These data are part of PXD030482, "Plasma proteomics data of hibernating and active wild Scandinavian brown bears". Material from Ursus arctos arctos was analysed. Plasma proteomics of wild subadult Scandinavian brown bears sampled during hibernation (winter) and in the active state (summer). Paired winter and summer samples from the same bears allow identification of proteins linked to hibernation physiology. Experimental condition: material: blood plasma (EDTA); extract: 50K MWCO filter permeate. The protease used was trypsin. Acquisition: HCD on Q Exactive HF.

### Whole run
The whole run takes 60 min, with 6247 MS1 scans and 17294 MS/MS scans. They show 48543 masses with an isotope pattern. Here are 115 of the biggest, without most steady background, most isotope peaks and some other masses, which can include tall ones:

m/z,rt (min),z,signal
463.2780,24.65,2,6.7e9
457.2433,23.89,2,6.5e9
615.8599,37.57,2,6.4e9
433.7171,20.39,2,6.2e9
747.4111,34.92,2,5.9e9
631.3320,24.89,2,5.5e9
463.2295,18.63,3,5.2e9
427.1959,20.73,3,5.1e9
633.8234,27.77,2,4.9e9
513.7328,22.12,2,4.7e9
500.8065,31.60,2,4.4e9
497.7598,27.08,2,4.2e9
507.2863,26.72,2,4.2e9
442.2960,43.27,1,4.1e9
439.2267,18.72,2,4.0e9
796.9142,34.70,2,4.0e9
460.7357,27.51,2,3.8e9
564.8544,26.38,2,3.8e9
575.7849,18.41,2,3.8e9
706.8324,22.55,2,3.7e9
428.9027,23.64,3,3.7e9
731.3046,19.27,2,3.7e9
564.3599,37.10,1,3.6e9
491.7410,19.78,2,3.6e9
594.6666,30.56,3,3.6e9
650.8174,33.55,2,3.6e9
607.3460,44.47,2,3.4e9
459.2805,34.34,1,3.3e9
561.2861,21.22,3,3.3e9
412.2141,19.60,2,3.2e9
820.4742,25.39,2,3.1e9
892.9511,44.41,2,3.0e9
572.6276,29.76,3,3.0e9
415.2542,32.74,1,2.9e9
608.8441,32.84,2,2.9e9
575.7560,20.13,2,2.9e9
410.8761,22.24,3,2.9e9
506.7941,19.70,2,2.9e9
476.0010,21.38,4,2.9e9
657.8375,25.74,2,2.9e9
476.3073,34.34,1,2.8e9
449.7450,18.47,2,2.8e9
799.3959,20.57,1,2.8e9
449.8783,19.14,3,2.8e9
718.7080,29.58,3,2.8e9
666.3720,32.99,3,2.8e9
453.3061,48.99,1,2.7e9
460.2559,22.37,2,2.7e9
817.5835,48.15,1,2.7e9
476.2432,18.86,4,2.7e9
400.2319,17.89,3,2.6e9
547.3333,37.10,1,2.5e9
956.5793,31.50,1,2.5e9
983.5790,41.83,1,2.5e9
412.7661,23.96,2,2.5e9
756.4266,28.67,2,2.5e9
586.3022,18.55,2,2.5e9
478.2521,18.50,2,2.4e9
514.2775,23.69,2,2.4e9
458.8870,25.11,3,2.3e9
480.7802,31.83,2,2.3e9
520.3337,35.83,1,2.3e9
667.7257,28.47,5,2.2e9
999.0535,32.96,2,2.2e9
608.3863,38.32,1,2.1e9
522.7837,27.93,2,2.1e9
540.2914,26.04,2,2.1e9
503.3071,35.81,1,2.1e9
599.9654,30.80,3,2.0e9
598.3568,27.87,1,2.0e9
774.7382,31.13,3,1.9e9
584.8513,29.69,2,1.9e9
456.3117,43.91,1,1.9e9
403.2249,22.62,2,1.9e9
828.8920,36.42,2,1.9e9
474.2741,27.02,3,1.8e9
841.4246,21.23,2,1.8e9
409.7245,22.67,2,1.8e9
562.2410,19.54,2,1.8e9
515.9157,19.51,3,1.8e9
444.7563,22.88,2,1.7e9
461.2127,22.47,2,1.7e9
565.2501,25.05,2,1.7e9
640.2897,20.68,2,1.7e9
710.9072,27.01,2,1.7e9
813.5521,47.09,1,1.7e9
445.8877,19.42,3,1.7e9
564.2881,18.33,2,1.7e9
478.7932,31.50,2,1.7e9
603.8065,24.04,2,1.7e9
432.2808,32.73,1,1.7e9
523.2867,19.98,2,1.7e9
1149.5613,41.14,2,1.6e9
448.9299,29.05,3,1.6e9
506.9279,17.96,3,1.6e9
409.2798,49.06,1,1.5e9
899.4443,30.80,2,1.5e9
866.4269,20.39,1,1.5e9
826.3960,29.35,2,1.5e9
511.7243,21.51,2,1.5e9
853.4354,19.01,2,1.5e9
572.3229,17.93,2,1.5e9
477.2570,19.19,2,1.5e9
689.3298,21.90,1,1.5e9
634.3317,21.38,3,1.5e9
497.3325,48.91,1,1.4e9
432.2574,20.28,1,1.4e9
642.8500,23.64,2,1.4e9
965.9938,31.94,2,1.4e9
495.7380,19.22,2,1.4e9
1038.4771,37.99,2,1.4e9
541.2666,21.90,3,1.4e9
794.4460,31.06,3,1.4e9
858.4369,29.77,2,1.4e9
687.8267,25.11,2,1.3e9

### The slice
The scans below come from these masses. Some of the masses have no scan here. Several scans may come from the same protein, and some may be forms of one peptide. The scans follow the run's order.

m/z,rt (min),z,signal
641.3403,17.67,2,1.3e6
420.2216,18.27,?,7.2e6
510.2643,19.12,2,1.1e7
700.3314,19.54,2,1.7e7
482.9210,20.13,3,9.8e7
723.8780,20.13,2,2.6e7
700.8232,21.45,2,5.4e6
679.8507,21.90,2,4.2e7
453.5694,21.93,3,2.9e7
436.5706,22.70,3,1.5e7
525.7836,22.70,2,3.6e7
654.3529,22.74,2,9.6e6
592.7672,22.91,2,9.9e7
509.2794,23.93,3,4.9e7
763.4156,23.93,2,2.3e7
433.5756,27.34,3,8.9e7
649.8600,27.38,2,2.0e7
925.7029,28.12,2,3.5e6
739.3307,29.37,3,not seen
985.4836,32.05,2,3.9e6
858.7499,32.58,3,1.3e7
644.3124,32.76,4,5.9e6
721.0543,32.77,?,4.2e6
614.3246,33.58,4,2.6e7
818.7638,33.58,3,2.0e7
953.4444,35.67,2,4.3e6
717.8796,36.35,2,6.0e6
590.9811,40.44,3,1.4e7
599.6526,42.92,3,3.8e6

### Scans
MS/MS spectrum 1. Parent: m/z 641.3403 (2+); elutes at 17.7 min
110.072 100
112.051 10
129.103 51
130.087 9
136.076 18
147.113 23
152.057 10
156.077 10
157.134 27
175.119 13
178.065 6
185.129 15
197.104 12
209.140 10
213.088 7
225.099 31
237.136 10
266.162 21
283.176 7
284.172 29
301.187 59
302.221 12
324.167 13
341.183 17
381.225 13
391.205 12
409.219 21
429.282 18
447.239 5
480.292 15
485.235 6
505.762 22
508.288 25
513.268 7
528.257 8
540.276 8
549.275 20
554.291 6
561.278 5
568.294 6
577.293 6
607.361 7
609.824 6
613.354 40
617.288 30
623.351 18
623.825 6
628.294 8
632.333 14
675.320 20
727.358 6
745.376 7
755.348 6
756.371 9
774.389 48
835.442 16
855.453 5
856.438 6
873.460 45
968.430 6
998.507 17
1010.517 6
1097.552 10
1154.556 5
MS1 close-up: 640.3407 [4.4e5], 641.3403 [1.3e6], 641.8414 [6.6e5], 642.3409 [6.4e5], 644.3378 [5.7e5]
Annotated peaks:
147.113 → y1
284.172 → y2
447.239 → y3
561.278 → y4
675.320 → y5
774.389 → y6
873.460 → y7
1010.517 → y8
505.762 → y8^2+
1097.552 → y9
549.275 → y9^2+
185.129 → b2
409.219 → b4
508.288 → b5
607.361 → b6
835.442 → b8
998.507 → b9
129.103 → y1-H2O
130.087 → y1-NH3
266.162 → y2-H2O
856.438 → y7-NH3
540.276 → y9-H2O^2+
391.205 → b4-H2O
157.134 → a2
381.225 → a4
480.292 → a5
632.333 → p-H2O^2+
197.104 → SH-CO internal
209.140 → HV-CO internal
225.099 → SH internal
237.136 → HV internal
324.167 → SHV internal
110.072 → imm. H
136.076 → imm. Y
Proposed peptide: ALSHVVNNYHK (confidence 99%)
Protein: Apolipoprotein B-100 (APOB, A0A8M1F8I6, Ursus maritimus)

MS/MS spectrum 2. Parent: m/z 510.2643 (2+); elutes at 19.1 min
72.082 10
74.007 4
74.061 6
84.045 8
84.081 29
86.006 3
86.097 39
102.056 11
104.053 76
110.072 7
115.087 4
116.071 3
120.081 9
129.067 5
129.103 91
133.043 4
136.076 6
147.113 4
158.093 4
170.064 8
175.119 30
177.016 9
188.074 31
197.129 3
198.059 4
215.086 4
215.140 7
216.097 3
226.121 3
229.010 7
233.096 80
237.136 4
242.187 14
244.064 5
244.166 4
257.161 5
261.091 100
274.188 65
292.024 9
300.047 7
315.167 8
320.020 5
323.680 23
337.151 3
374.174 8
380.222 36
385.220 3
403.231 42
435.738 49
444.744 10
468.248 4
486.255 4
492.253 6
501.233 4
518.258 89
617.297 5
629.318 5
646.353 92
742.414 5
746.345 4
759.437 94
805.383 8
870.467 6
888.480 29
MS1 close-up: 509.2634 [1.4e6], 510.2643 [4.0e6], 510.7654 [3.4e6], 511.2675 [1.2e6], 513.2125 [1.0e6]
Annotated peaks:
175.119 → y1
274.188 → y2
403.231 → y3
518.258 → y4
646.353 → y5
323.680 → y5^2+
759.437 → y6
380.222 → y6^2+
888.480 → y7
444.744 → y7^2+
261.091 → b2
374.174 → b3
617.297 → b5
746.345 → b6
158.093 → y1-NH3
257.161 → y2-NH3
385.220 → y3-H2O
501.233 → y4-NH3
315.167 → y5-NH3^2+
742.414 → y6-NH3
870.467 → y7-H2O
435.738 → y7-H2O^2+
233.096 → a2
242.187 → LK internal
486.255 → ELKD internal
72.082 → imm. V
84.045 → imm. E-H2O
84.081 → imm. K-NH3
86.097 → imm. L/I
102.056 → imm. E
104.053 → imm. M
Proposed peptide: MELKDEVR (confidence 99%)
Protein: Apolipoprotein B-100 (APOB, A0A8M1F8I6, Ursus maritimus)

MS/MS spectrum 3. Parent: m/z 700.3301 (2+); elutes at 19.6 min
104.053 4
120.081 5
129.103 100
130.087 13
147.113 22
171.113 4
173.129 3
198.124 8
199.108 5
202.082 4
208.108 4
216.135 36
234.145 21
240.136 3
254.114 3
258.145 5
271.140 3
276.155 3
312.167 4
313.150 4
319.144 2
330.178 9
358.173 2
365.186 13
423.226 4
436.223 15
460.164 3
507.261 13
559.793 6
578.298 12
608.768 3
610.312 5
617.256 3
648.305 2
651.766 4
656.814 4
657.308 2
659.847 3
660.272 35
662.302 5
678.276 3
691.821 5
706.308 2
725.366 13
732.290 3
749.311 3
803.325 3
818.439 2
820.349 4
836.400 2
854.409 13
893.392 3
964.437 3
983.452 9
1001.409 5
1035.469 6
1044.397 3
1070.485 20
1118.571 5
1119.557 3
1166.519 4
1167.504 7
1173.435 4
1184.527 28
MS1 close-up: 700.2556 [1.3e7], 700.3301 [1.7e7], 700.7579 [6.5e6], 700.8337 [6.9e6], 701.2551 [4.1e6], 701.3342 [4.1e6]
Annotated peaks:
147.113 → y1
234.145 → y2
365.186 → y3
436.223 → y4
507.261 → y5
578.298 → y6
725.366 → y7
854.409 → y8
983.452 → y9
1070.485 → y10
1184.527 → y11
656.814 → y12^2+
216.135 → b2
330.178 → b3
964.437 → b9
1035.469 → b10
1166.519 → b11
129.103 → y1-H2O
130.087 → y1-NH3
836.400 → y8-H2O
1167.504 → y11-NH3
648.305 → y12-NH3^2+
198.124 → b2-H2O
199.108 → b2-NH3
312.167 → b3-H2O
313.150 → b3-NH3
691.821 → p-NH3^2+
202.082 → NS internal
104.053 → imm. M
120.081 → imm. F
Proposed peptide: SKNSEEFAAAMSK (confidence 99%)
Protein: Apolipoprotein B-100 (APOB, A0A8M1F8I6, Ursus maritimus)

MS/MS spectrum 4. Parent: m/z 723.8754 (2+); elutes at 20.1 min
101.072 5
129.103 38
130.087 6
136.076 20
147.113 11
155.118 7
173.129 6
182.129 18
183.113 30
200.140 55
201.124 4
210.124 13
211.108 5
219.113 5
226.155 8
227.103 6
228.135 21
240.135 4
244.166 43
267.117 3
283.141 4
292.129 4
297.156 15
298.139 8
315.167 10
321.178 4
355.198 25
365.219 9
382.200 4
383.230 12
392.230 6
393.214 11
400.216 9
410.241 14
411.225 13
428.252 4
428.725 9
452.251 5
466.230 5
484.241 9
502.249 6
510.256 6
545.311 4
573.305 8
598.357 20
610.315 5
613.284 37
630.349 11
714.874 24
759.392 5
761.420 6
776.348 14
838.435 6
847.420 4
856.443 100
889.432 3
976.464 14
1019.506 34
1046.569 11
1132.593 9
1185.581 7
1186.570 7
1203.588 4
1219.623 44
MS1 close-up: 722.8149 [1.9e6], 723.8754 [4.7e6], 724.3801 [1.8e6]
Annotated peaks:
147.113 → y1
244.166 → y2
502.249 → y4
630.349 → y5
759.392 → y6
856.443 → y7
428.725 → y7^2+
1019.506 → y8
510.256 → y8^2+
1132.593 → y9
1219.623 → y10
610.315 → y10^2+
228.135 → b2
315.167 → b3
428.252 → b4
1203.588 → b10
129.103 → y1-H2O
130.087 → y1-NH3
226.155 → y2-H2O
355.198 → y3-H2O
484.241 → y4-H2O
838.435 → y7-H2O
210.124 → b2-H2O
211.108 → b2-NH3
297.156 → b3-H2O
298.139 → b3-NH3
410.241 → b4-H2O
411.225 → b4-NH3
573.305 → b5-H2O
1185.581 → b10-H2O
1186.570 → b10-NH3
101.072 → a1
200.140 → a2
714.874 → p-H2O^2+
173.129 → SL-CO internal
183.113 → SL-H2O internal
201.124 → SL internal
227.103 → PE internal
613.284 → PEKEE internal
136.076 → imm. Y
Proposed peptide: QVSLYPEKEEPK (confidence 99%)
Protein: Apolipoprotein B-100 (APOB, A0A8M1F8I6, Ursus maritimus)

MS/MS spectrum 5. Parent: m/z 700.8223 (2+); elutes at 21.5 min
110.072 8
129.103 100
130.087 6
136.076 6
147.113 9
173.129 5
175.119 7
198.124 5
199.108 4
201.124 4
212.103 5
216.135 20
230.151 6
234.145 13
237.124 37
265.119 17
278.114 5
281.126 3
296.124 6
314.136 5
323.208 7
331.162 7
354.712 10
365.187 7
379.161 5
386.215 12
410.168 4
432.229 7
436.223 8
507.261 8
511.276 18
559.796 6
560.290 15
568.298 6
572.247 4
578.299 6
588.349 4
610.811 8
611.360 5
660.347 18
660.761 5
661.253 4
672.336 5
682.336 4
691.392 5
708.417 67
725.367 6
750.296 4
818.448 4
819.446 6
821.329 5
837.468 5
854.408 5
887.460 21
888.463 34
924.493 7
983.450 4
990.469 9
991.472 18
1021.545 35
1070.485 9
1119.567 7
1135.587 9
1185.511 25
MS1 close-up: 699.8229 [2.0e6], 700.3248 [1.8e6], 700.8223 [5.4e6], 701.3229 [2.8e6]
Relative to scan 3, the neutral mass is about 0.98 Da heavier. The peaks in common include that scan's y3, y4, y5, y6, y7, y8, y9 and y10. Shifted by that mass: scan 3's b3 to 331.162, y11 to 1185.511.
Annotated peaks:
147.113 → y1
234.145 → y2
365.187 → y3
436.223 → y4
507.261 → y5
578.299 → y6
725.367 → y7
854.408 → y8
983.450 → y9
1070.485 → y10
1185.511 → y11
216.135 → b2
331.162 → b3
129.103 → y1-H2O
130.087 → y1-NH3
560.290 → y6-H2O
198.124 → b2-H2O
199.108 → b2-NH3
314.136 → b3-NH3
Proposed peptide: SKN[+0.9840]SEEFAAAMSK (confidence 99%)
Protein: Apolipoprotein B-100 (APOB, A0A8M1F8I6, Ursus maritimus)

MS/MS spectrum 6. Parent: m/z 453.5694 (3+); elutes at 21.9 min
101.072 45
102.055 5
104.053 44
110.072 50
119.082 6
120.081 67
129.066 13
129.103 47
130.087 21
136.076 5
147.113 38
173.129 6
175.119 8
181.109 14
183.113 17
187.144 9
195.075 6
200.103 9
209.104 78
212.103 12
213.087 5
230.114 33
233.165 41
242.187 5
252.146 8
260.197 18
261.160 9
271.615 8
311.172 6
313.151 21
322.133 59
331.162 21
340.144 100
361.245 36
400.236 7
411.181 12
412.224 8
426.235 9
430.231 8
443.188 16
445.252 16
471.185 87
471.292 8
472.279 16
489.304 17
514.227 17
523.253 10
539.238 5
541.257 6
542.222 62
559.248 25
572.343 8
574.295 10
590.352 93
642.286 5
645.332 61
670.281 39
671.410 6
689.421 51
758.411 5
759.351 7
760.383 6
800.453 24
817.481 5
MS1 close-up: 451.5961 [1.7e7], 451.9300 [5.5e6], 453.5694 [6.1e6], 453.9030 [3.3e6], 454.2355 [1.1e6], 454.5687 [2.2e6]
Annotated peaks:
147.113 → y1
260.197 → y2
361.245 → y3
489.304 → y4
590.352 → y5
689.421 → y6
817.481 → y7
209.104 → b2
340.144 → b3
471.185 → b4
542.222 → b5
271.615 → b5^2+
670.281 → b6
129.103 → y1-H2O
130.087 → y1-NH3
242.187 → y2-H2O
471.292 → y4-H2O
472.279 → y4-NH3
572.343 → y5-H2O
671.410 → y6-H2O
800.453 → y7-NH3
400.236 → y7-H2O^2+
322.133 → b3-H2O
181.109 → a2
443.188 → a4
514.227 → a5
642.286 → a6
200.103 → AQ internal
212.103 → TQ-H2O internal
230.114 → TQ internal
313.151 → TQT-H2O internal
331.162 → TQT internal
430.231 → VTQT internal
101.072 → imm. Q
104.053 → imm. M
110.072 → imm. H
Proposed peptide: HAMMAQVTQTLK (confidence 99%)
Protein: Apolipoprotein B-100 (APOB, A0A8M1F8I6, Ursus maritimus)

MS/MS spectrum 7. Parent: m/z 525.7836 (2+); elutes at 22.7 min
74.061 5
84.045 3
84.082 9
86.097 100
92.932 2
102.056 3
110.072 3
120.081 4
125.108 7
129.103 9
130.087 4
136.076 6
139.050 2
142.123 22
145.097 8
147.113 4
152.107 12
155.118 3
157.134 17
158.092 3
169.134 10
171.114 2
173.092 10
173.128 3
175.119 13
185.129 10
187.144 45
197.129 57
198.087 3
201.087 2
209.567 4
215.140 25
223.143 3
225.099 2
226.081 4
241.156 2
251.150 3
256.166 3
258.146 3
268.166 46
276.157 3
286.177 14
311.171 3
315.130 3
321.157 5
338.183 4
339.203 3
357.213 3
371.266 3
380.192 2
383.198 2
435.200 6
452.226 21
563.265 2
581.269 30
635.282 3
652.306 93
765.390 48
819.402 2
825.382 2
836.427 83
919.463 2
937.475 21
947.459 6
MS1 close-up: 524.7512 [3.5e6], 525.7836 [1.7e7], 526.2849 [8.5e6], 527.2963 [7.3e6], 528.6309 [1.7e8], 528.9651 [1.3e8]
Annotated peaks:
175.119 → y1
338.183 → y2
452.226 → y3
581.269 → y4
652.306 → y5
765.390 → y6
383.198 → y6^2+
836.427 → y7
937.475 → y8
215.140 → b2
286.177 → b3
158.092 → y1-NH3
321.157 → y2-NH3
435.200 → y3-NH3
635.282 → y5-NH3
819.402 → y7-NH3
919.463 → y8-H2O
197.129 → b2-H2O
268.166 → b3-H2O
187.144 → a2
145.097 → TA-CO internal
157.134 → AL-CO internal
173.092 → TA internal
185.129 → AL internal
201.087 → AE internal
256.166 → ALA internal
315.130 → AEN internal
357.213 → TALA internal
74.061 → imm. T
84.045 → imm. E-H2O
86.097 → imm. L/I
102.056 → imm. E
136.076 → imm. Y
Proposed peptide: LTALAENYR (confidence 99%)
Protein: a variant or close relative of Apolipoprotein B-100 (APOB, A0A8M1F8I6, Ursus maritimus)

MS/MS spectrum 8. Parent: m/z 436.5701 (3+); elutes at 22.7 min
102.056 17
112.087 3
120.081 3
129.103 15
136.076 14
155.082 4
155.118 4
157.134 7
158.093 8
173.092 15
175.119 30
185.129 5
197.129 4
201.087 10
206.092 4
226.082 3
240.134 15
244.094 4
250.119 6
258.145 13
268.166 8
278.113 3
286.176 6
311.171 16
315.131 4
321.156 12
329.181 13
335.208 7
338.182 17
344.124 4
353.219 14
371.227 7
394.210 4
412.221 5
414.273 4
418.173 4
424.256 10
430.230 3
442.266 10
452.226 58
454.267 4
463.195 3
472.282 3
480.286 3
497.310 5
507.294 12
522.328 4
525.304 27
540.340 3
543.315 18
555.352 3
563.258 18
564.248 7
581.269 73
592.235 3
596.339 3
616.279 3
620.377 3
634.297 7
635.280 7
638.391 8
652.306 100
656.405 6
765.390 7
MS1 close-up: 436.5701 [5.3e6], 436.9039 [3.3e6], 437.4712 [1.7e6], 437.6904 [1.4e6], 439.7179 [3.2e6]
Compared with scan 7, this peptide measures about 257.14 Da heavier. Recurring here: that scan's y1, y2, y3, y4, y5 and y6. Shifted by that mass: scan 7's b2 to 472.282 (b4 here), b3 to 543.315 (b5 here).
Annotated peaks:
175.119 → y1
338.182 → y2
452.226 → y3
581.269 → y4
652.306 → y5
765.390 → y6
258.145 → b2
371.227 → b3
472.282 → b4
543.315 → b5
656.405 → b6
158.093 → y1-NH3
321.156 → y2-NH3
563.258 → y4-H2O
564.248 → y4-NH3
634.297 → y5-H2O
635.280 → y5-NH3
240.134 → b2-H2O
353.219 → b3-H2O
454.267 → b4-H2O
525.304 → b5-H2O
638.391 → b6-H2O
102.056 → a1
155.082 → TA-H2O internal
157.134 → AL-CO internal
173.092 → TA internal
185.129 → AL internal
201.087 → AE internal
226.082 → EN-H2O internal
244.094 → EN internal
250.119 → NY-CO internal
268.166 → LTA-H2O internal
278.113 → NY internal
286.176 → LTA internal
315.131 → AEN internal
414.273 → KLTA internal
112.087 → imm. R-NH3
136.076 → imm. Y
Proposed peptide: EKLTALAENYR (confidence 99%)
Protein: a variant or close relative of Apolipoprotein B-100 (APOB, A0A8M1F8I6, Ursus maritimus)

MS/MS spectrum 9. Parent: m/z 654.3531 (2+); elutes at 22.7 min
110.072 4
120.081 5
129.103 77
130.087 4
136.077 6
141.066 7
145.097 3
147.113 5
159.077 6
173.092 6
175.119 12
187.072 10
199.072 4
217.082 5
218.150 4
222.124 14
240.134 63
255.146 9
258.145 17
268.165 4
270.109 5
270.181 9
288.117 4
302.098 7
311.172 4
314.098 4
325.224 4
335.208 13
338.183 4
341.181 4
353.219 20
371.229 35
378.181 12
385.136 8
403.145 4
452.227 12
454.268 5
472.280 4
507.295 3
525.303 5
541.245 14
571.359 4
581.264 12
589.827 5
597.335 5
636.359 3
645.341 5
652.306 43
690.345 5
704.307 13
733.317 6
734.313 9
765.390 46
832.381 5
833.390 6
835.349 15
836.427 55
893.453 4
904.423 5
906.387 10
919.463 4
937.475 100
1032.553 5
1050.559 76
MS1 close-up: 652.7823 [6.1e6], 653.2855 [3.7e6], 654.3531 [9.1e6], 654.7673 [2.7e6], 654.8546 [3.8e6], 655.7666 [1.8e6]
The same neutral mass as scan 8, in a different charge state and at about the same time. Shared peaks include scan 8's b3, b4, y1, y2, y3, y4, y5 and y6.
Annotated peaks:
175.119 → y1
338.183 → y2
452.227 → y3
581.264 → y4
652.306 → y5
765.390 → y6
836.427 → y7
937.475 → y8
1050.559 → y9
589.827 → y10^2+
258.145 → b2
371.229 → b3
472.280 → b4
919.463 → y8-H2O
1032.553 → y9-H2O
240.134 → b2-H2O
353.219 → b3-H2O
454.268 → b4-H2O
525.303 → b5-H2O
645.341 → p-H2O^2+
145.097 → TA-CO internal
173.092 → TA internal
136.077 → imm. Y
Proposed peptide: EKLTALAENYR (confidence 99%)
Protein: a variant or close relative of Apolipoprotein B-100 (APOB, A0A8M1F8I6, Ursus maritimus)

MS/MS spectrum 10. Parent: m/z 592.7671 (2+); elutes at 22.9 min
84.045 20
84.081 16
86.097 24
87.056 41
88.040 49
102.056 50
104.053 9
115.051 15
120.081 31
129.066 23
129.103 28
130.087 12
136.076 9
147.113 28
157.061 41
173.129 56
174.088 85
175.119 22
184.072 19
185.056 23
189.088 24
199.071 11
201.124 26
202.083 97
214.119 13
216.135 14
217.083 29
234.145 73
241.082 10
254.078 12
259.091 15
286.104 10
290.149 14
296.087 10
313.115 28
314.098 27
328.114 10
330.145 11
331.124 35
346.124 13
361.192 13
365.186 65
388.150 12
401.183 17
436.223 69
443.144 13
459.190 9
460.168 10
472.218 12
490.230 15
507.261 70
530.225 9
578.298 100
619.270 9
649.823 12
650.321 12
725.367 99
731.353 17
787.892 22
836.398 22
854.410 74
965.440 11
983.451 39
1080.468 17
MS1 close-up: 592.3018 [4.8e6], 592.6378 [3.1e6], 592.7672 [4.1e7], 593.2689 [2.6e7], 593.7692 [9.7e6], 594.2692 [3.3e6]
Against scan 3, this peptide measures about 215.13 Da lighter. The peaks in common include scan 3's y2, y3, y4, y5, y6, y7, y8 and y9.
Annotated peaks:
147.113 → y1
234.145 → y2
365.186 → y3
436.223 → y4
507.261 → y5
578.298 → y6
725.367 → y7
854.410 → y8
983.451 → y9
202.083 → b2
331.124 → b3
460.168 → b4
129.103 → y1-H2O
130.087 → y1-NH3
216.135 → y2-H2O
490.230 → y5-NH3
836.398 → y8-H2O
965.440 → y9-H2O
184.072 → b2-H2O
185.056 → b2-NH3
313.115 → b3-H2O
314.098 → b3-NH3
443.144 → b4-NH3
87.056 → a1
174.088 → a2
189.088 → SE-CO internal
199.071 → SE-H2O internal
214.119 → AAA internal
217.083 → SE internal
241.082 → EE-H2O internal
259.091 → EE internal
290.149 → FAA internal
328.114 → SEE-H2O internal
346.124 → SEE internal
84.045 → imm. E-H2O
84.081 → imm. K-NH3
102.056 → imm. E
104.053 → imm. M
120.081 → imm. F
Proposed peptide: NSEEFAAAMSK (confidence 99%)
Protein: Apolipoprotein B-100 (APOB, A0A8M1F8I6, Ursus maritimus)

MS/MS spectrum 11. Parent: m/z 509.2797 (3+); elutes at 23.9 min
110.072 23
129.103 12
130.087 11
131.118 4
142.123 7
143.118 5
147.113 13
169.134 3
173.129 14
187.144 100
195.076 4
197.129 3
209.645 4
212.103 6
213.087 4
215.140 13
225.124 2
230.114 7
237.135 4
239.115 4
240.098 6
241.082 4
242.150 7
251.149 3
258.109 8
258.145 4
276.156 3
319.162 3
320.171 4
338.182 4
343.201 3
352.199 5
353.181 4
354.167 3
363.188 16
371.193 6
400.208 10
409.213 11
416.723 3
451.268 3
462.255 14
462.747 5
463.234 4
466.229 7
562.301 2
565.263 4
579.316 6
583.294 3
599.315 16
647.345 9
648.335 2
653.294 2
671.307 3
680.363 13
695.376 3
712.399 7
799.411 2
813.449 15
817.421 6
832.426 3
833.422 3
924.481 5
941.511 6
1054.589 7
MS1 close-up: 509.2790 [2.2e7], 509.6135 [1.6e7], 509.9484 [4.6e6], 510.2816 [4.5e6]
Annotated peaks:
147.113 → y1
276.156 → y2
363.188 → y3
462.255 → y4
599.315 → y5
712.399 → y6
813.449 → y7
941.511 → y8
1054.589 → y9
215.140 → b2
343.201 → b3
129.103 → y1-H2O
130.087 → y1-NH3
258.145 → y2-H2O
924.481 → y8-NH3
462.747 → y8-NH3^2+
647.345 → y11-H2O^2+
197.129 → b2-H2O
695.376 → b6-H2O
187.144 → a2
212.103 → QT-H2O internal
230.114 → QT internal
237.135 → HV internal
240.098 → QE-H2O internal
242.150 → IQ internal
251.149 → LH internal
258.109 → QE internal
352.199 → TLH internal
353.181 → IQE-H2O internal
371.193 → IQE internal
451.268 → TLHV internal
110.072 → imm. H
Proposed peptide: TIQELQTLHVSEK (confidence 99%)
Protein: Apolipoprotein B-100 (APOB, A0A8M1F8I6, Ursus maritimus)
Probable second peptide in the scan: SLHTLFGDK (2+), giving y3 319.162, b3 338.182, y4 466.229, y5 579.316, y6 680.363, y7 817.421

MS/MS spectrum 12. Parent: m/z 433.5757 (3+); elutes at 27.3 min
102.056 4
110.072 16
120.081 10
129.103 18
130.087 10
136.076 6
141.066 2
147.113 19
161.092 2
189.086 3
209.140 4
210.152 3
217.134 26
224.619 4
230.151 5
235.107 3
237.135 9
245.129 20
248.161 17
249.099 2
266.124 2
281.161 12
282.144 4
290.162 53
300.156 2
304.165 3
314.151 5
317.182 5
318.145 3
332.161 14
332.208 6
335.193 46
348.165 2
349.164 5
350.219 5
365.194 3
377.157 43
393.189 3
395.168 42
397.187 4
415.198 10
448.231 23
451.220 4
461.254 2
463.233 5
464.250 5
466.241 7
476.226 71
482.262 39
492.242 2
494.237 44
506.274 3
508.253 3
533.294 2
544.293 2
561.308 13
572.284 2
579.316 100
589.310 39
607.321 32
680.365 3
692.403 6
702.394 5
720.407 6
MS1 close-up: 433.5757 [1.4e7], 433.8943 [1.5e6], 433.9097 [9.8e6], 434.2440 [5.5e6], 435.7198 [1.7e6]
Annotated peaks:
147.113 → y1
248.161 → y2
335.193 → y3
482.262 → y4
579.316 → y5
290.162 → y5^2+
692.403 → y6
395.168 → b3
494.237 → b4
607.321 → b5
304.165 → b5^2+
720.407 → b6
129.103 → y1-H2O
130.087 → y1-NH3
230.151 → y2-H2O
317.182 → y3-H2O
464.250 → y4-H2O
561.308 → y5-H2O
377.157 → b3-H2O
476.226 → b4-H2O
589.310 → b5-H2O
702.394 → b6-H2O
102.056 → a1
466.241 → a4
161.092 → ST-CO internal
189.086 → ST internal
209.140 → HV-CO internal
217.134 → PF-CO internal
235.107 → FS internal
237.135 → HV internal
245.129 → PF internal
266.124 → QH internal
314.151 → PFS-H2O internal
332.161 → PFS internal
350.219 → HVL internal
365.194 → QHV internal
110.072 → imm. H
120.081 → imm. F
Proposed peptide: EQHVLLPFSTK (confidence 99%)
Protein: Apolipoprotein B-100 (APOB, A0A8M1F8I6, Ursus maritimus)

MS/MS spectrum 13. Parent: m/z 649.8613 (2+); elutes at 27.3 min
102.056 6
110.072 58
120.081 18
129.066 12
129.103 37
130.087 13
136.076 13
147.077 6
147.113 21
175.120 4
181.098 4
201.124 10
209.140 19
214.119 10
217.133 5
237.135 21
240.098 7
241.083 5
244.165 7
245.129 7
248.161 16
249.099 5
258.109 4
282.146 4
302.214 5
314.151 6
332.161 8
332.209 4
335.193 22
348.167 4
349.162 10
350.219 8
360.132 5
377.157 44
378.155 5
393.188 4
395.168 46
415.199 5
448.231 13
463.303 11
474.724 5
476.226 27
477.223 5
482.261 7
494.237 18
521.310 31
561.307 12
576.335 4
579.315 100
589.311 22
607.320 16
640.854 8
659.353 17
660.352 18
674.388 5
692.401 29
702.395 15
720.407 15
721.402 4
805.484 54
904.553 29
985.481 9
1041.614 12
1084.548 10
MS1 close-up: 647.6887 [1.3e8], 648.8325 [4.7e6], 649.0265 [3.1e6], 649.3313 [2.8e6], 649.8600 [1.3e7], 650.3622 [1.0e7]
The same neutral mass as scan 12, at another charge and at about the same time. Shared peaks include scan 12's b5, b6, y1, y2, y3, y4, y5 and y6.
Annotated peaks:
147.113 → y1
248.161 → y2
335.193 → y3
482.261 → y4
579.315 → y5
692.401 → y6
805.484 → y7
904.553 → y8
1041.614 → y9
521.310 → y9^2+
258.109 → b2
395.168 → b3
494.237 → b4
607.320 → b5
720.407 → b6
129.103 → y1-H2O
130.087 → y1-NH3
561.307 → y5-H2O
674.388 → y6-H2O
576.335 → y10-H2O^2+
240.098 → b2-H2O
241.083 → b2-NH3
377.157 → b3-H2O
476.226 → b4-H2O
589.311 → b5-H2O
702.395 → b6-H2O
102.056 → a1
640.854 → p-H2O^2+
209.140 → HV-CO internal
217.133 → PF-CO internal
237.135 → HV internal
245.129 → PF internal
314.151 → PFS-H2O internal
332.161 → PFS internal
350.219 → HVL internal
463.303 → HVLL internal
110.072 → imm. H
120.081 → imm. F
Proposed peptide: EQHVLLPFSTK (confidence 99%)
Protein: Apolipoprotein B-100 (APOB, A0A8M1F8I6, Ursus maritimus)

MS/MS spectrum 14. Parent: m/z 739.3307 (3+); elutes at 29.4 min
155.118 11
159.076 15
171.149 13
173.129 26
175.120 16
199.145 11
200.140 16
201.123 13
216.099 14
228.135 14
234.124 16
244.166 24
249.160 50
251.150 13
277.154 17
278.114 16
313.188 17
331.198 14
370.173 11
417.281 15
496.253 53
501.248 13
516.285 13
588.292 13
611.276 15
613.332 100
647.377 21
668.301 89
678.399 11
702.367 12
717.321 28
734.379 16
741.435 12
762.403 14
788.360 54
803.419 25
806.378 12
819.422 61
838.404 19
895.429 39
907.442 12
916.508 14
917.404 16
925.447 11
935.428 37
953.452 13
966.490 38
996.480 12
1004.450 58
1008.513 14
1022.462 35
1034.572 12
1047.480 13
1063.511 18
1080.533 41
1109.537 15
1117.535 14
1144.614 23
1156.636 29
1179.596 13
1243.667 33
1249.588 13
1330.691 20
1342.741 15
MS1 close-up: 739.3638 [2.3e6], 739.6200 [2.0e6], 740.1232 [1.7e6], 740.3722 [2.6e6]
Annotated peaks:
175.120 → y1
496.253 → y4
611.276 → y5
668.301 → y6
370.173 → y7^2+
838.404 → y8
895.429 → y9
996.480 → y10
277.154 → b2
717.321 → b5
917.404 → b7
249.160 → a2
228.135 → GVA internal
Proposed peptide: YIYNYEAESSTGVAGDSFSR (confidence 99%)
Protein: Apolipoprotein B-100 (APOB, A0A8M1F8I6, Ursus maritimus)

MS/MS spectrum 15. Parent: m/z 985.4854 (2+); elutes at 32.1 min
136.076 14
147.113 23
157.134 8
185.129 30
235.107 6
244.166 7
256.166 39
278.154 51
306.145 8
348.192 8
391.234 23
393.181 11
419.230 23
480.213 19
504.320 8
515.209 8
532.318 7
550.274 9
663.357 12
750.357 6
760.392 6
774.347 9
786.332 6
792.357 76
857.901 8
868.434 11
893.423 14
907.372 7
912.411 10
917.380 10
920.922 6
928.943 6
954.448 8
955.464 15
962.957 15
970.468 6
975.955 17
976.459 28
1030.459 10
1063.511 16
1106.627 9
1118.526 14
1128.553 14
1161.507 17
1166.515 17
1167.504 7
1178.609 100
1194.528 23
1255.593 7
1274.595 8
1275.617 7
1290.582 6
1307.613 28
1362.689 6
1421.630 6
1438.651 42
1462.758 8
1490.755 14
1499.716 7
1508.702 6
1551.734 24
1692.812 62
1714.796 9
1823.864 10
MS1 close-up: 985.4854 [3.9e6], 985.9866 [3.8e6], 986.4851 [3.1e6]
Annotated peaks:
147.113 → y1
278.154 → y2
393.181 → y3
480.213 → y4
792.357 → y7
1194.528 → y10
1307.613 → y11
1438.651 → y12
1551.734 → y13
1714.796 → y14
857.901 → y14^2+
893.423 → y15^2+
928.943 → y16^2+
185.129 → b2
256.166 → b3
419.230 → b4
532.318 → b5
663.357 → b6
1178.609 → b10
1362.689 → b12
1490.755 → b13
1692.812 → b15
1823.864 → b16
774.347 → y7-H2O
1290.582 → y11-NH3
1421.630 → y12-NH3
157.134 → a2
391.234 → a4
504.320 → a5
1462.758 → a13
235.107 → AY internal
306.145 → AAY internal
348.192 → AYL internal
515.209 → PSQSD internal
136.076 → imm. Y
Proposed peptide: LAAYLMLMRDPSQSDMK (confidence 99%)
Protein: Apolipoprotein B-100 (APOB, A0A8M1F8I6, Ursus maritimus)
Probable second peptide in the scan: EPQDPFHYSPFSSFQR (2+), giving y7 868.434, y8 955.464, y9 1118.526, y10 1255.593, y12 1499.716

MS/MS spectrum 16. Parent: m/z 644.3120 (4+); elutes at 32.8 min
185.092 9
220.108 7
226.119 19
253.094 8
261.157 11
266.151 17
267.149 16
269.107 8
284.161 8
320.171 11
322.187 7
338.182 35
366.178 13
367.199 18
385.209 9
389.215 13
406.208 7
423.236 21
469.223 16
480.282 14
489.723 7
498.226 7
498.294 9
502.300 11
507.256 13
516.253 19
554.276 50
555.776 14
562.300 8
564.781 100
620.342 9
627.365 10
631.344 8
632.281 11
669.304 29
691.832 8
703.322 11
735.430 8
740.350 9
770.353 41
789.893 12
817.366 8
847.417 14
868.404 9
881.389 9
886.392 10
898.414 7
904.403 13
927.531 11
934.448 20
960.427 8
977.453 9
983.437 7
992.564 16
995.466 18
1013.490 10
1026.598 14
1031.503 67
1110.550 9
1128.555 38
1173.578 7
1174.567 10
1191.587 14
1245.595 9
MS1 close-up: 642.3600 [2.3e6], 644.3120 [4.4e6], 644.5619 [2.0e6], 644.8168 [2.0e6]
Annotated peaks:
322.187 → y2
423.236 → y3
554.276 → y4
669.304 → y5
770.353 → y6
898.414 → y7
995.466 → y8
1191.587 → y10
338.182 → b3
469.223 → b4
632.281 → b5
703.322 → b6
817.366 → b7
904.403 → b8
1245.595 → b11
691.832 → b12^2+
740.350 → b13^2+
789.893 → b14^2+
406.208 → y3-NH3
881.389 → y7-NH3
977.453 → y8-H2O
489.723 → y8-NH3^2+
1173.578 → y10-H2O
1174.567 → y10-NH3
320.171 → b3-H2O
886.392 → b8-H2O
366.178 → LDH internal
Proposed peptide: SLHMYANSLLDHPVPQTDMTFR at M+1 (confidence 99%)
Protein: a variant or close relative of Apolipoprotein B-100 (APOB, A0A8M1F8I6, Ursus maritimus)

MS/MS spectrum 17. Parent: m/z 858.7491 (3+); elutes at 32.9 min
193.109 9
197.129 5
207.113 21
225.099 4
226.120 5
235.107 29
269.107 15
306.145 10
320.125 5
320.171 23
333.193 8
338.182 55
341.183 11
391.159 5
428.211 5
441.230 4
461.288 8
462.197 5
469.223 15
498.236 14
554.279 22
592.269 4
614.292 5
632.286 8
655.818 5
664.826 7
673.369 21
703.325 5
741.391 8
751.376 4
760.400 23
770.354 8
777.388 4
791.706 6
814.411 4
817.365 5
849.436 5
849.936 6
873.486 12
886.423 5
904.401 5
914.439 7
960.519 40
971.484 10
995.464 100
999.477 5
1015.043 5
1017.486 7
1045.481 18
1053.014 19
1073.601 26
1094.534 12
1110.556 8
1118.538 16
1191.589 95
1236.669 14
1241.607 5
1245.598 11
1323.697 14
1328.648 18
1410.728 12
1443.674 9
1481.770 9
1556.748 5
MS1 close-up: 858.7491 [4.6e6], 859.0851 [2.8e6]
Annotated peaks:
554.279 → y4
770.354 → y6
995.464 → y8
498.236 → y8^2+
1094.534 → y9
1191.589 → y10
1328.648 → y11
664.826 → y11^2+
1443.674 → y12
1556.748 → y13
971.484 → y17^2+
1053.014 → y18^2+
1118.538 → y19^2+
791.706 → y20^3+
338.182 → b3
469.223 → b4
632.286 → b5
703.325 → b6
817.365 → b7
904.401 → b8
1017.486 → b9
1245.598 → b11
655.818 → y11-H2O^2+
320.171 → b3-H2O
999.477 → b9-H2O
614.292 → b11-H2O^2+
441.230 → a4
197.129 → PV internal
207.113 → YA-CO internal
226.120 → PQ internal
235.107 → YA internal
269.107 → HM internal
Proposed peptide: SLHMYANSLLDHPVPQTDMTFR at M+1 (confidence 99%)
Protein: a variant or close relative of Apolipoprotein B-100 (APOB, A0A8M1F8I6, Ursus maritimus)

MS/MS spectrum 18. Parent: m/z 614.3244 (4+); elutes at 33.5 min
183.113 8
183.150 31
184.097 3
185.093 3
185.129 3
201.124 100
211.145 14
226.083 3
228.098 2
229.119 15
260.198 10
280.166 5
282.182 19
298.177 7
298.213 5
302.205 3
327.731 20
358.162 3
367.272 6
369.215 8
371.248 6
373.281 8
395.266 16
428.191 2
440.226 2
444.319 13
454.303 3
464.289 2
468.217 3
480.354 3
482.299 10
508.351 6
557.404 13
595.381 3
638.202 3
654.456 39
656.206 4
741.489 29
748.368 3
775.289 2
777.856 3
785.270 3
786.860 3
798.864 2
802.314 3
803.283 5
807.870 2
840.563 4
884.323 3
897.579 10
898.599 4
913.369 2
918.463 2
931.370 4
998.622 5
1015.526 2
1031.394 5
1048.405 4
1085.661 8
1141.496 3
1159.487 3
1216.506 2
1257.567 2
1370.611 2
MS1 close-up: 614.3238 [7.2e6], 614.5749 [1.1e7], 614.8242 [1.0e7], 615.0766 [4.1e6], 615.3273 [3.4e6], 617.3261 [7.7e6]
Annotated peaks:
260.198 → y2
373.281 → y3
444.319 → y4
557.404 → y5
654.456 → y6
327.731 → y6^2+
741.489 → y7
371.248 → y7^2+
840.563 → y8
897.579 → y9
998.622 → y10
1085.661 → y11
229.119 → b2
358.162 → b3
884.323 → b7
1031.394 → b8
1159.487 → b9
807.870 → b14^2+
798.864 → b14-H2O^2+
201.124 → a2
183.150 → PI-CO internal
185.093 → SP internal
185.129 → LA internal
211.145 → PI internal
280.166 → PIS-H2O internal
282.182 → PLA internal
298.177 → PIS internal
298.213 → LAL internal
369.215 → SPLA internal
395.266 → PLAL internal
508.351 → PLALI internal
Proposed peptide: DLENC[+57.0215]DHFKPISTGVSPLALIK (confidence 99%)
Protein: Apolipoprotein B-100 (APOB, A0A8M1F8I6, Ursus maritimus)

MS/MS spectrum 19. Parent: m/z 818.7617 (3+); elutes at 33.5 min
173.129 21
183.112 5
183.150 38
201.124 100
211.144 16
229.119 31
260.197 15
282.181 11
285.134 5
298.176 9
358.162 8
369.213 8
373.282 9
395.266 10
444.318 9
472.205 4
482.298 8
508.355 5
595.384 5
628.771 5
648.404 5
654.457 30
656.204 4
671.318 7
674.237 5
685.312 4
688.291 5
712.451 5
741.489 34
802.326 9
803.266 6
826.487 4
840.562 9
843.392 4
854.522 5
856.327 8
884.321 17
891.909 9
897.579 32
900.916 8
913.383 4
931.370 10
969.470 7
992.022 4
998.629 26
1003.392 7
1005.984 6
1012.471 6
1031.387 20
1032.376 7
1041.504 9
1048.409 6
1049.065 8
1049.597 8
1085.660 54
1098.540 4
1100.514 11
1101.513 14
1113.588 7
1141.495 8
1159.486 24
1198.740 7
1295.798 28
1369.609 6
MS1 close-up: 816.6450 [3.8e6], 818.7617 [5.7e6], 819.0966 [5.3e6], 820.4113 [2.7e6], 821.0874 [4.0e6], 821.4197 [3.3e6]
The same neutral mass as scan 18, at another charge and at about the same time. The peaks in common include that scan's y3, y4, y6, y7, y8, y9, y10 and y11.
Annotated peaks:
260.197 → y2
373.282 → y3
444.318 → y4
654.457 → y6
741.489 → y7
840.562 → y8
897.579 → y9
998.629 → y10
1085.660 → y11
1198.740 → y12
1295.798 → y13
648.404 → y13^2+
712.451 → y14^2+
1049.065 → y19^2+
1113.588 → y20^2+
229.119 → b2
358.162 → b3
472.205 → b4
884.321 → b7
1031.387 → b8
1159.486 → b9
628.771 → b10^2+
685.312 → b11^2+
900.916 → b16^2+
1005.984 → b18^2+
1041.504 → b19^2+
891.909 → b16-H2O^2+
201.124 → a2
856.327 → a7
1003.392 → a8
183.150 → PI-CO internal
211.144 → PI internal
282.181 → PLA internal
285.134 → HF internal
298.176 → PIS internal
369.213 → SPLA internal
395.266 → PLAL internal
Proposed peptide: DLENC[+57.0215]DHFKPISTGVSPLALIK (confidence 99%)
Protein: Apolipoprotein B-100 (APOB, A0A8M1F8I6, Ursus maritimus)

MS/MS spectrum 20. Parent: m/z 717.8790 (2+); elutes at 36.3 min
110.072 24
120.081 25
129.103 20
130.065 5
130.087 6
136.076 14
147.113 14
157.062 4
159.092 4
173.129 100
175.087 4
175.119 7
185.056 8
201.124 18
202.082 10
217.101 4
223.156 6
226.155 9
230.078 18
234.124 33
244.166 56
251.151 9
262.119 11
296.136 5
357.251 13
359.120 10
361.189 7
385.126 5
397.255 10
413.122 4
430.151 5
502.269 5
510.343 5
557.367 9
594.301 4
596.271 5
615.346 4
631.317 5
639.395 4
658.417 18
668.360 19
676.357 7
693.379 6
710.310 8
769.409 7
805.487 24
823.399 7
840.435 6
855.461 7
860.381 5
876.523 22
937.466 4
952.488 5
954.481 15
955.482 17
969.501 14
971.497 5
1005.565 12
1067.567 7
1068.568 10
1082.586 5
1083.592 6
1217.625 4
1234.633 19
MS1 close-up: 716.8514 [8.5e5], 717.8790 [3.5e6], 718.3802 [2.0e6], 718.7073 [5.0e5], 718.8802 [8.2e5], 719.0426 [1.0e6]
Annotated peaks:
147.113 → y1
244.166 → y2
357.251 → y3
557.367 → y5
658.417 → y6
805.487 → y7
876.523 → y8
1005.565 → y9
1234.633 → y11
201.124 → b2
129.103 → y1-H2O
130.087 → y1-NH3
226.155 → y2-H2O
860.381 → b8-H2O
173.129 → a2
202.082 → N[+0.9840]N-CO internal
230.078 → N[+0.9840]N internal
359.120 → N[+0.9840]NE internal
120.081 → imm. F
Proposed peptide: SLN[+0.9840]NEAFTSLLPK (confidence 60%); alternatively SLNN[+0.9840]EAFTSLLPK (confidence 40%)
Localization is not certain.
Protein: Apolipoprotein B-100 (APOB, A0A8M1F8I6, Ursus maritimus)

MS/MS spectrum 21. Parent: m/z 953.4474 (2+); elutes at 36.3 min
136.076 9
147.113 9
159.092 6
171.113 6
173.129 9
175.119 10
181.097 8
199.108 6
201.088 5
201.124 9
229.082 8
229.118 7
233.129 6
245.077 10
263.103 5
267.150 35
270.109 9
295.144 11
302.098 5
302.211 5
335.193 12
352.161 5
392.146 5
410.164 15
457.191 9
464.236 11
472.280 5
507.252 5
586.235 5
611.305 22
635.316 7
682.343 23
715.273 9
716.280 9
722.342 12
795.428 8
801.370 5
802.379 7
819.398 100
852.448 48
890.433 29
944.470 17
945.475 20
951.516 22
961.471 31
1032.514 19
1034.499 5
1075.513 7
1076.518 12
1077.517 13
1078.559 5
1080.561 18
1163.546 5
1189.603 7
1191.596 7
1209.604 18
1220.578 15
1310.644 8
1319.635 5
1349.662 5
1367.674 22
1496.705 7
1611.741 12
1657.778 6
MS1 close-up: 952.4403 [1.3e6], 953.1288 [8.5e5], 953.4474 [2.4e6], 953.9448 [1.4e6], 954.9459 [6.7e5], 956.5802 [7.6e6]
Annotated peaks:
147.113 → y1
335.193 → y3
464.236 → y4
611.305 → y5
682.343 → y6
795.428 → y7
852.448 → y8
951.516 → y9
1080.561 → y10
1209.604 → y11
1310.644 → y12
1367.674 → y13
1496.705 → y14
1611.741 → y15
295.144 → b2
1191.596 → y11-H2O
1349.662 → y13-H2O
267.150 → a2
302.098 → DEG internal
392.146 → FDE internal
Proposed peptide: FFDEGTEEVGLAFESTK (confidence 99%)
Protein: Apolipoprotein B-100 (APOB, A0A8M1F8I6, Ursus maritimus)

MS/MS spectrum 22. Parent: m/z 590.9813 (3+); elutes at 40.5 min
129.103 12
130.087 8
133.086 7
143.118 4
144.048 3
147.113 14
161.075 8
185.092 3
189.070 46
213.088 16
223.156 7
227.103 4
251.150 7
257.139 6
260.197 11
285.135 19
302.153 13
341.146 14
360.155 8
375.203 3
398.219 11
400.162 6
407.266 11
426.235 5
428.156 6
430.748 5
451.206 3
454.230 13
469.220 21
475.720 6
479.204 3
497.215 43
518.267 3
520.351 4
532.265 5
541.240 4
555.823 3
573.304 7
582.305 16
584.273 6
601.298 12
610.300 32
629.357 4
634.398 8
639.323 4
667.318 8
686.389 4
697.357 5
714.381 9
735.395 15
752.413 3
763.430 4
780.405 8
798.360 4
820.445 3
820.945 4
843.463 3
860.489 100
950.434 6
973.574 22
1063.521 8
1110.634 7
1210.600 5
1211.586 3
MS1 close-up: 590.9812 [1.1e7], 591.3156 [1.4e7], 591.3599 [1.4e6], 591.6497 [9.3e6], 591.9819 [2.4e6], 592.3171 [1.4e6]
Annotated peaks:
147.113 → y1
260.197 → y2
407.266 → y3
520.351 → y4
634.398 → y5
763.430 → y6
860.489 → y7
430.748 → y7^2+
973.574 → y8
1110.634 → y9
555.823 → y9^2+
629.357 → y10^2+
735.395 → y12^2+
820.445 → y14^2+
189.070 → b2
302.153 → b3
798.360 → b7
129.103 → y1-H2O
130.087 → y1-NH3
843.463 → y7-NH3
161.075 → a2
185.092 → PD-CO internal
213.088 → PD internal
223.156 → HI-CO internal
227.103 → PE internal
251.150 → HI internal
257.139 → FH-CO internal
285.135 → FH internal
341.146 → PEN internal
360.155 → PDF internal
375.203 → NLF internal
398.219 → FHI internal
400.162 → DFH internal
454.230 → IPEN internal
497.215 → PDFH internal
601.298 → PENLF internal
610.300 → PDFHI internal
714.381 → PENLFL internal
820.945 → y14^2+ isotope
Proposed peptide: MGLPDFHIPENLFLK (confidence 99%)
Protein: a variant or close relative of Apolipoprotein B-100 (APOB, A0A8M1F8I6, Ursus maritimus)

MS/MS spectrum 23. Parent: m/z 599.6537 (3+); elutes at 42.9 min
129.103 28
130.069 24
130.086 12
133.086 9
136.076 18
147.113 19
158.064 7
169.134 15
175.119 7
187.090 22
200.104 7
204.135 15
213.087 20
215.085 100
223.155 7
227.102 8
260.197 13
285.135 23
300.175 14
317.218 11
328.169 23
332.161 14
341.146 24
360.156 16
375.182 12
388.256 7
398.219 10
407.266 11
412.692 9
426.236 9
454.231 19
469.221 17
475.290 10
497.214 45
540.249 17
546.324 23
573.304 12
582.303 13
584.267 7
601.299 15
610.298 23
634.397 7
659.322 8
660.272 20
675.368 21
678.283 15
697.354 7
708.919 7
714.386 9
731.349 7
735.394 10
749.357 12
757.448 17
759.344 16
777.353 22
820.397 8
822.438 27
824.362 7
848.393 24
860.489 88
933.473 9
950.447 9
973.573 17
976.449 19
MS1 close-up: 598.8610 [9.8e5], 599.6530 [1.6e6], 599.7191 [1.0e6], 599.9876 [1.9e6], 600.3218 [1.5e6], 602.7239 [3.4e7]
Against scan 22, the neutral mass is about 26.02 Da heavier. Recurring here: that scan's y1, y2, y3, y5, y7, y8 and y12^2+. Shifted by that mass: scan 22's b2 to 215.085, b3 to 328.169.
Annotated peaks:
147.113 → y1
260.197 → y2
407.266 → y3
204.135 → y3^2+
634.397 → y5
860.489 → y7
973.573 → y8
735.394 → y12^2+
158.064 → b1
215.085 → b2
328.169 → b3
540.249 → b5
412.692 → b7^2+
129.103 → y1-H2O
130.086 → y1-NH3
130.069 → a1
187.090 → a2
300.175 → a3
341.146 → PEN internal
360.156 → PDF internal
398.219 → FHI internal
454.231 → IPEN internal
497.214 → PDFH internal
601.299 → PENLF internal
610.298 → PDFHI internal
714.386 → PENLFL internal
Proposed peptide: [+26.0157]-MGLPDFHIPENLFLK (confidence 90%)
Protein: a variant or close relative of Apolipoprotein B-100 (APOB, A0A8M1F8I6, Ursus maritimus)

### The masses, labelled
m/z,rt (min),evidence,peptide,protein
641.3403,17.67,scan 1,ALSHVVNNYHK,APOB
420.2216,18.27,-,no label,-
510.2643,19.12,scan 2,MELKDEVR,APOB
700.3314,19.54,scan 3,SKNSEEFAAAMSK,APOB
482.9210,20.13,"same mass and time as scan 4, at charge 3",QVSLYPEKEEPK,APOB
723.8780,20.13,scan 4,QVSLYPEKEEPK,APOB
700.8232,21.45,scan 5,SKN[+0.9840]SEEFAAAMSK,APOB
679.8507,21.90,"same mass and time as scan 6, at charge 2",HAMMAQVTQTLK,APOB
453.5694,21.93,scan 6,HAMMAQVTQTLK,APOB
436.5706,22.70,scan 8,EKLTALAENYR,a variant or close relative of APOB
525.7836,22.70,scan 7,LTALAENYR,a variant or close relative of APOB
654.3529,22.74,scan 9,EKLTALAENYR,a variant or close relative of APOB
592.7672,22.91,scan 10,NSEEFAAAMSK,APOB
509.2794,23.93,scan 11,TIQELQTLHVSEK,APOB
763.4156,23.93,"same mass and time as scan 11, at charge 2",TIQELQTLHVSEK,APOB
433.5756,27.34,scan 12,EQHVLLPFSTK,APOB
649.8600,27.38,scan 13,EQHVLLPFSTK,APOB
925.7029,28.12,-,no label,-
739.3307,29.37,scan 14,YIYNYEAESSTGVAGDSFSR,APOB
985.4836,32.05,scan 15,LAAYLMLMRDPSQSDMK,APOB
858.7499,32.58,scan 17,SLHMYANSLLDHPVPQTDMTFR at M+1,a variant or close relative of APOB
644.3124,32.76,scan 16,SLHMYANSLLDHPVPQTDMTFR at M+1,a variant or close relative of APOB
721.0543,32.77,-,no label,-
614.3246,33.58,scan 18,DLENC[+57.0215]DHFKPISTGVSPLALIK,APOB
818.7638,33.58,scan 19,DLENC[+57.0215]DHFKPISTGVSPLALIK,APOB
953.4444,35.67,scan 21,FFDEGTEEVGLAFESTK,APOB
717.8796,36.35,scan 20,SLN[+0.9840]NEAFTSLLPK (site uncertain),APOB
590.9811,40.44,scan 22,MGLPDFHIPENLFLK,a variant or close relative of APOB
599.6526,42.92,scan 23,[+26.0157]-MGLPDFHIPENLFLK,a variant or close relative of APOB

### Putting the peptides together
- Scans 1, 2, 3, 4, 5, 6, 7, 8, 9, 10, 11, 12, 13, 14, 15, 16, 17, 18, 19, 20, 21, 22 and 23: 17 peptides of Apolipoprotein B-100 (APOB, A0A8M1F8I6, Ursus maritimus) or of its close relatives.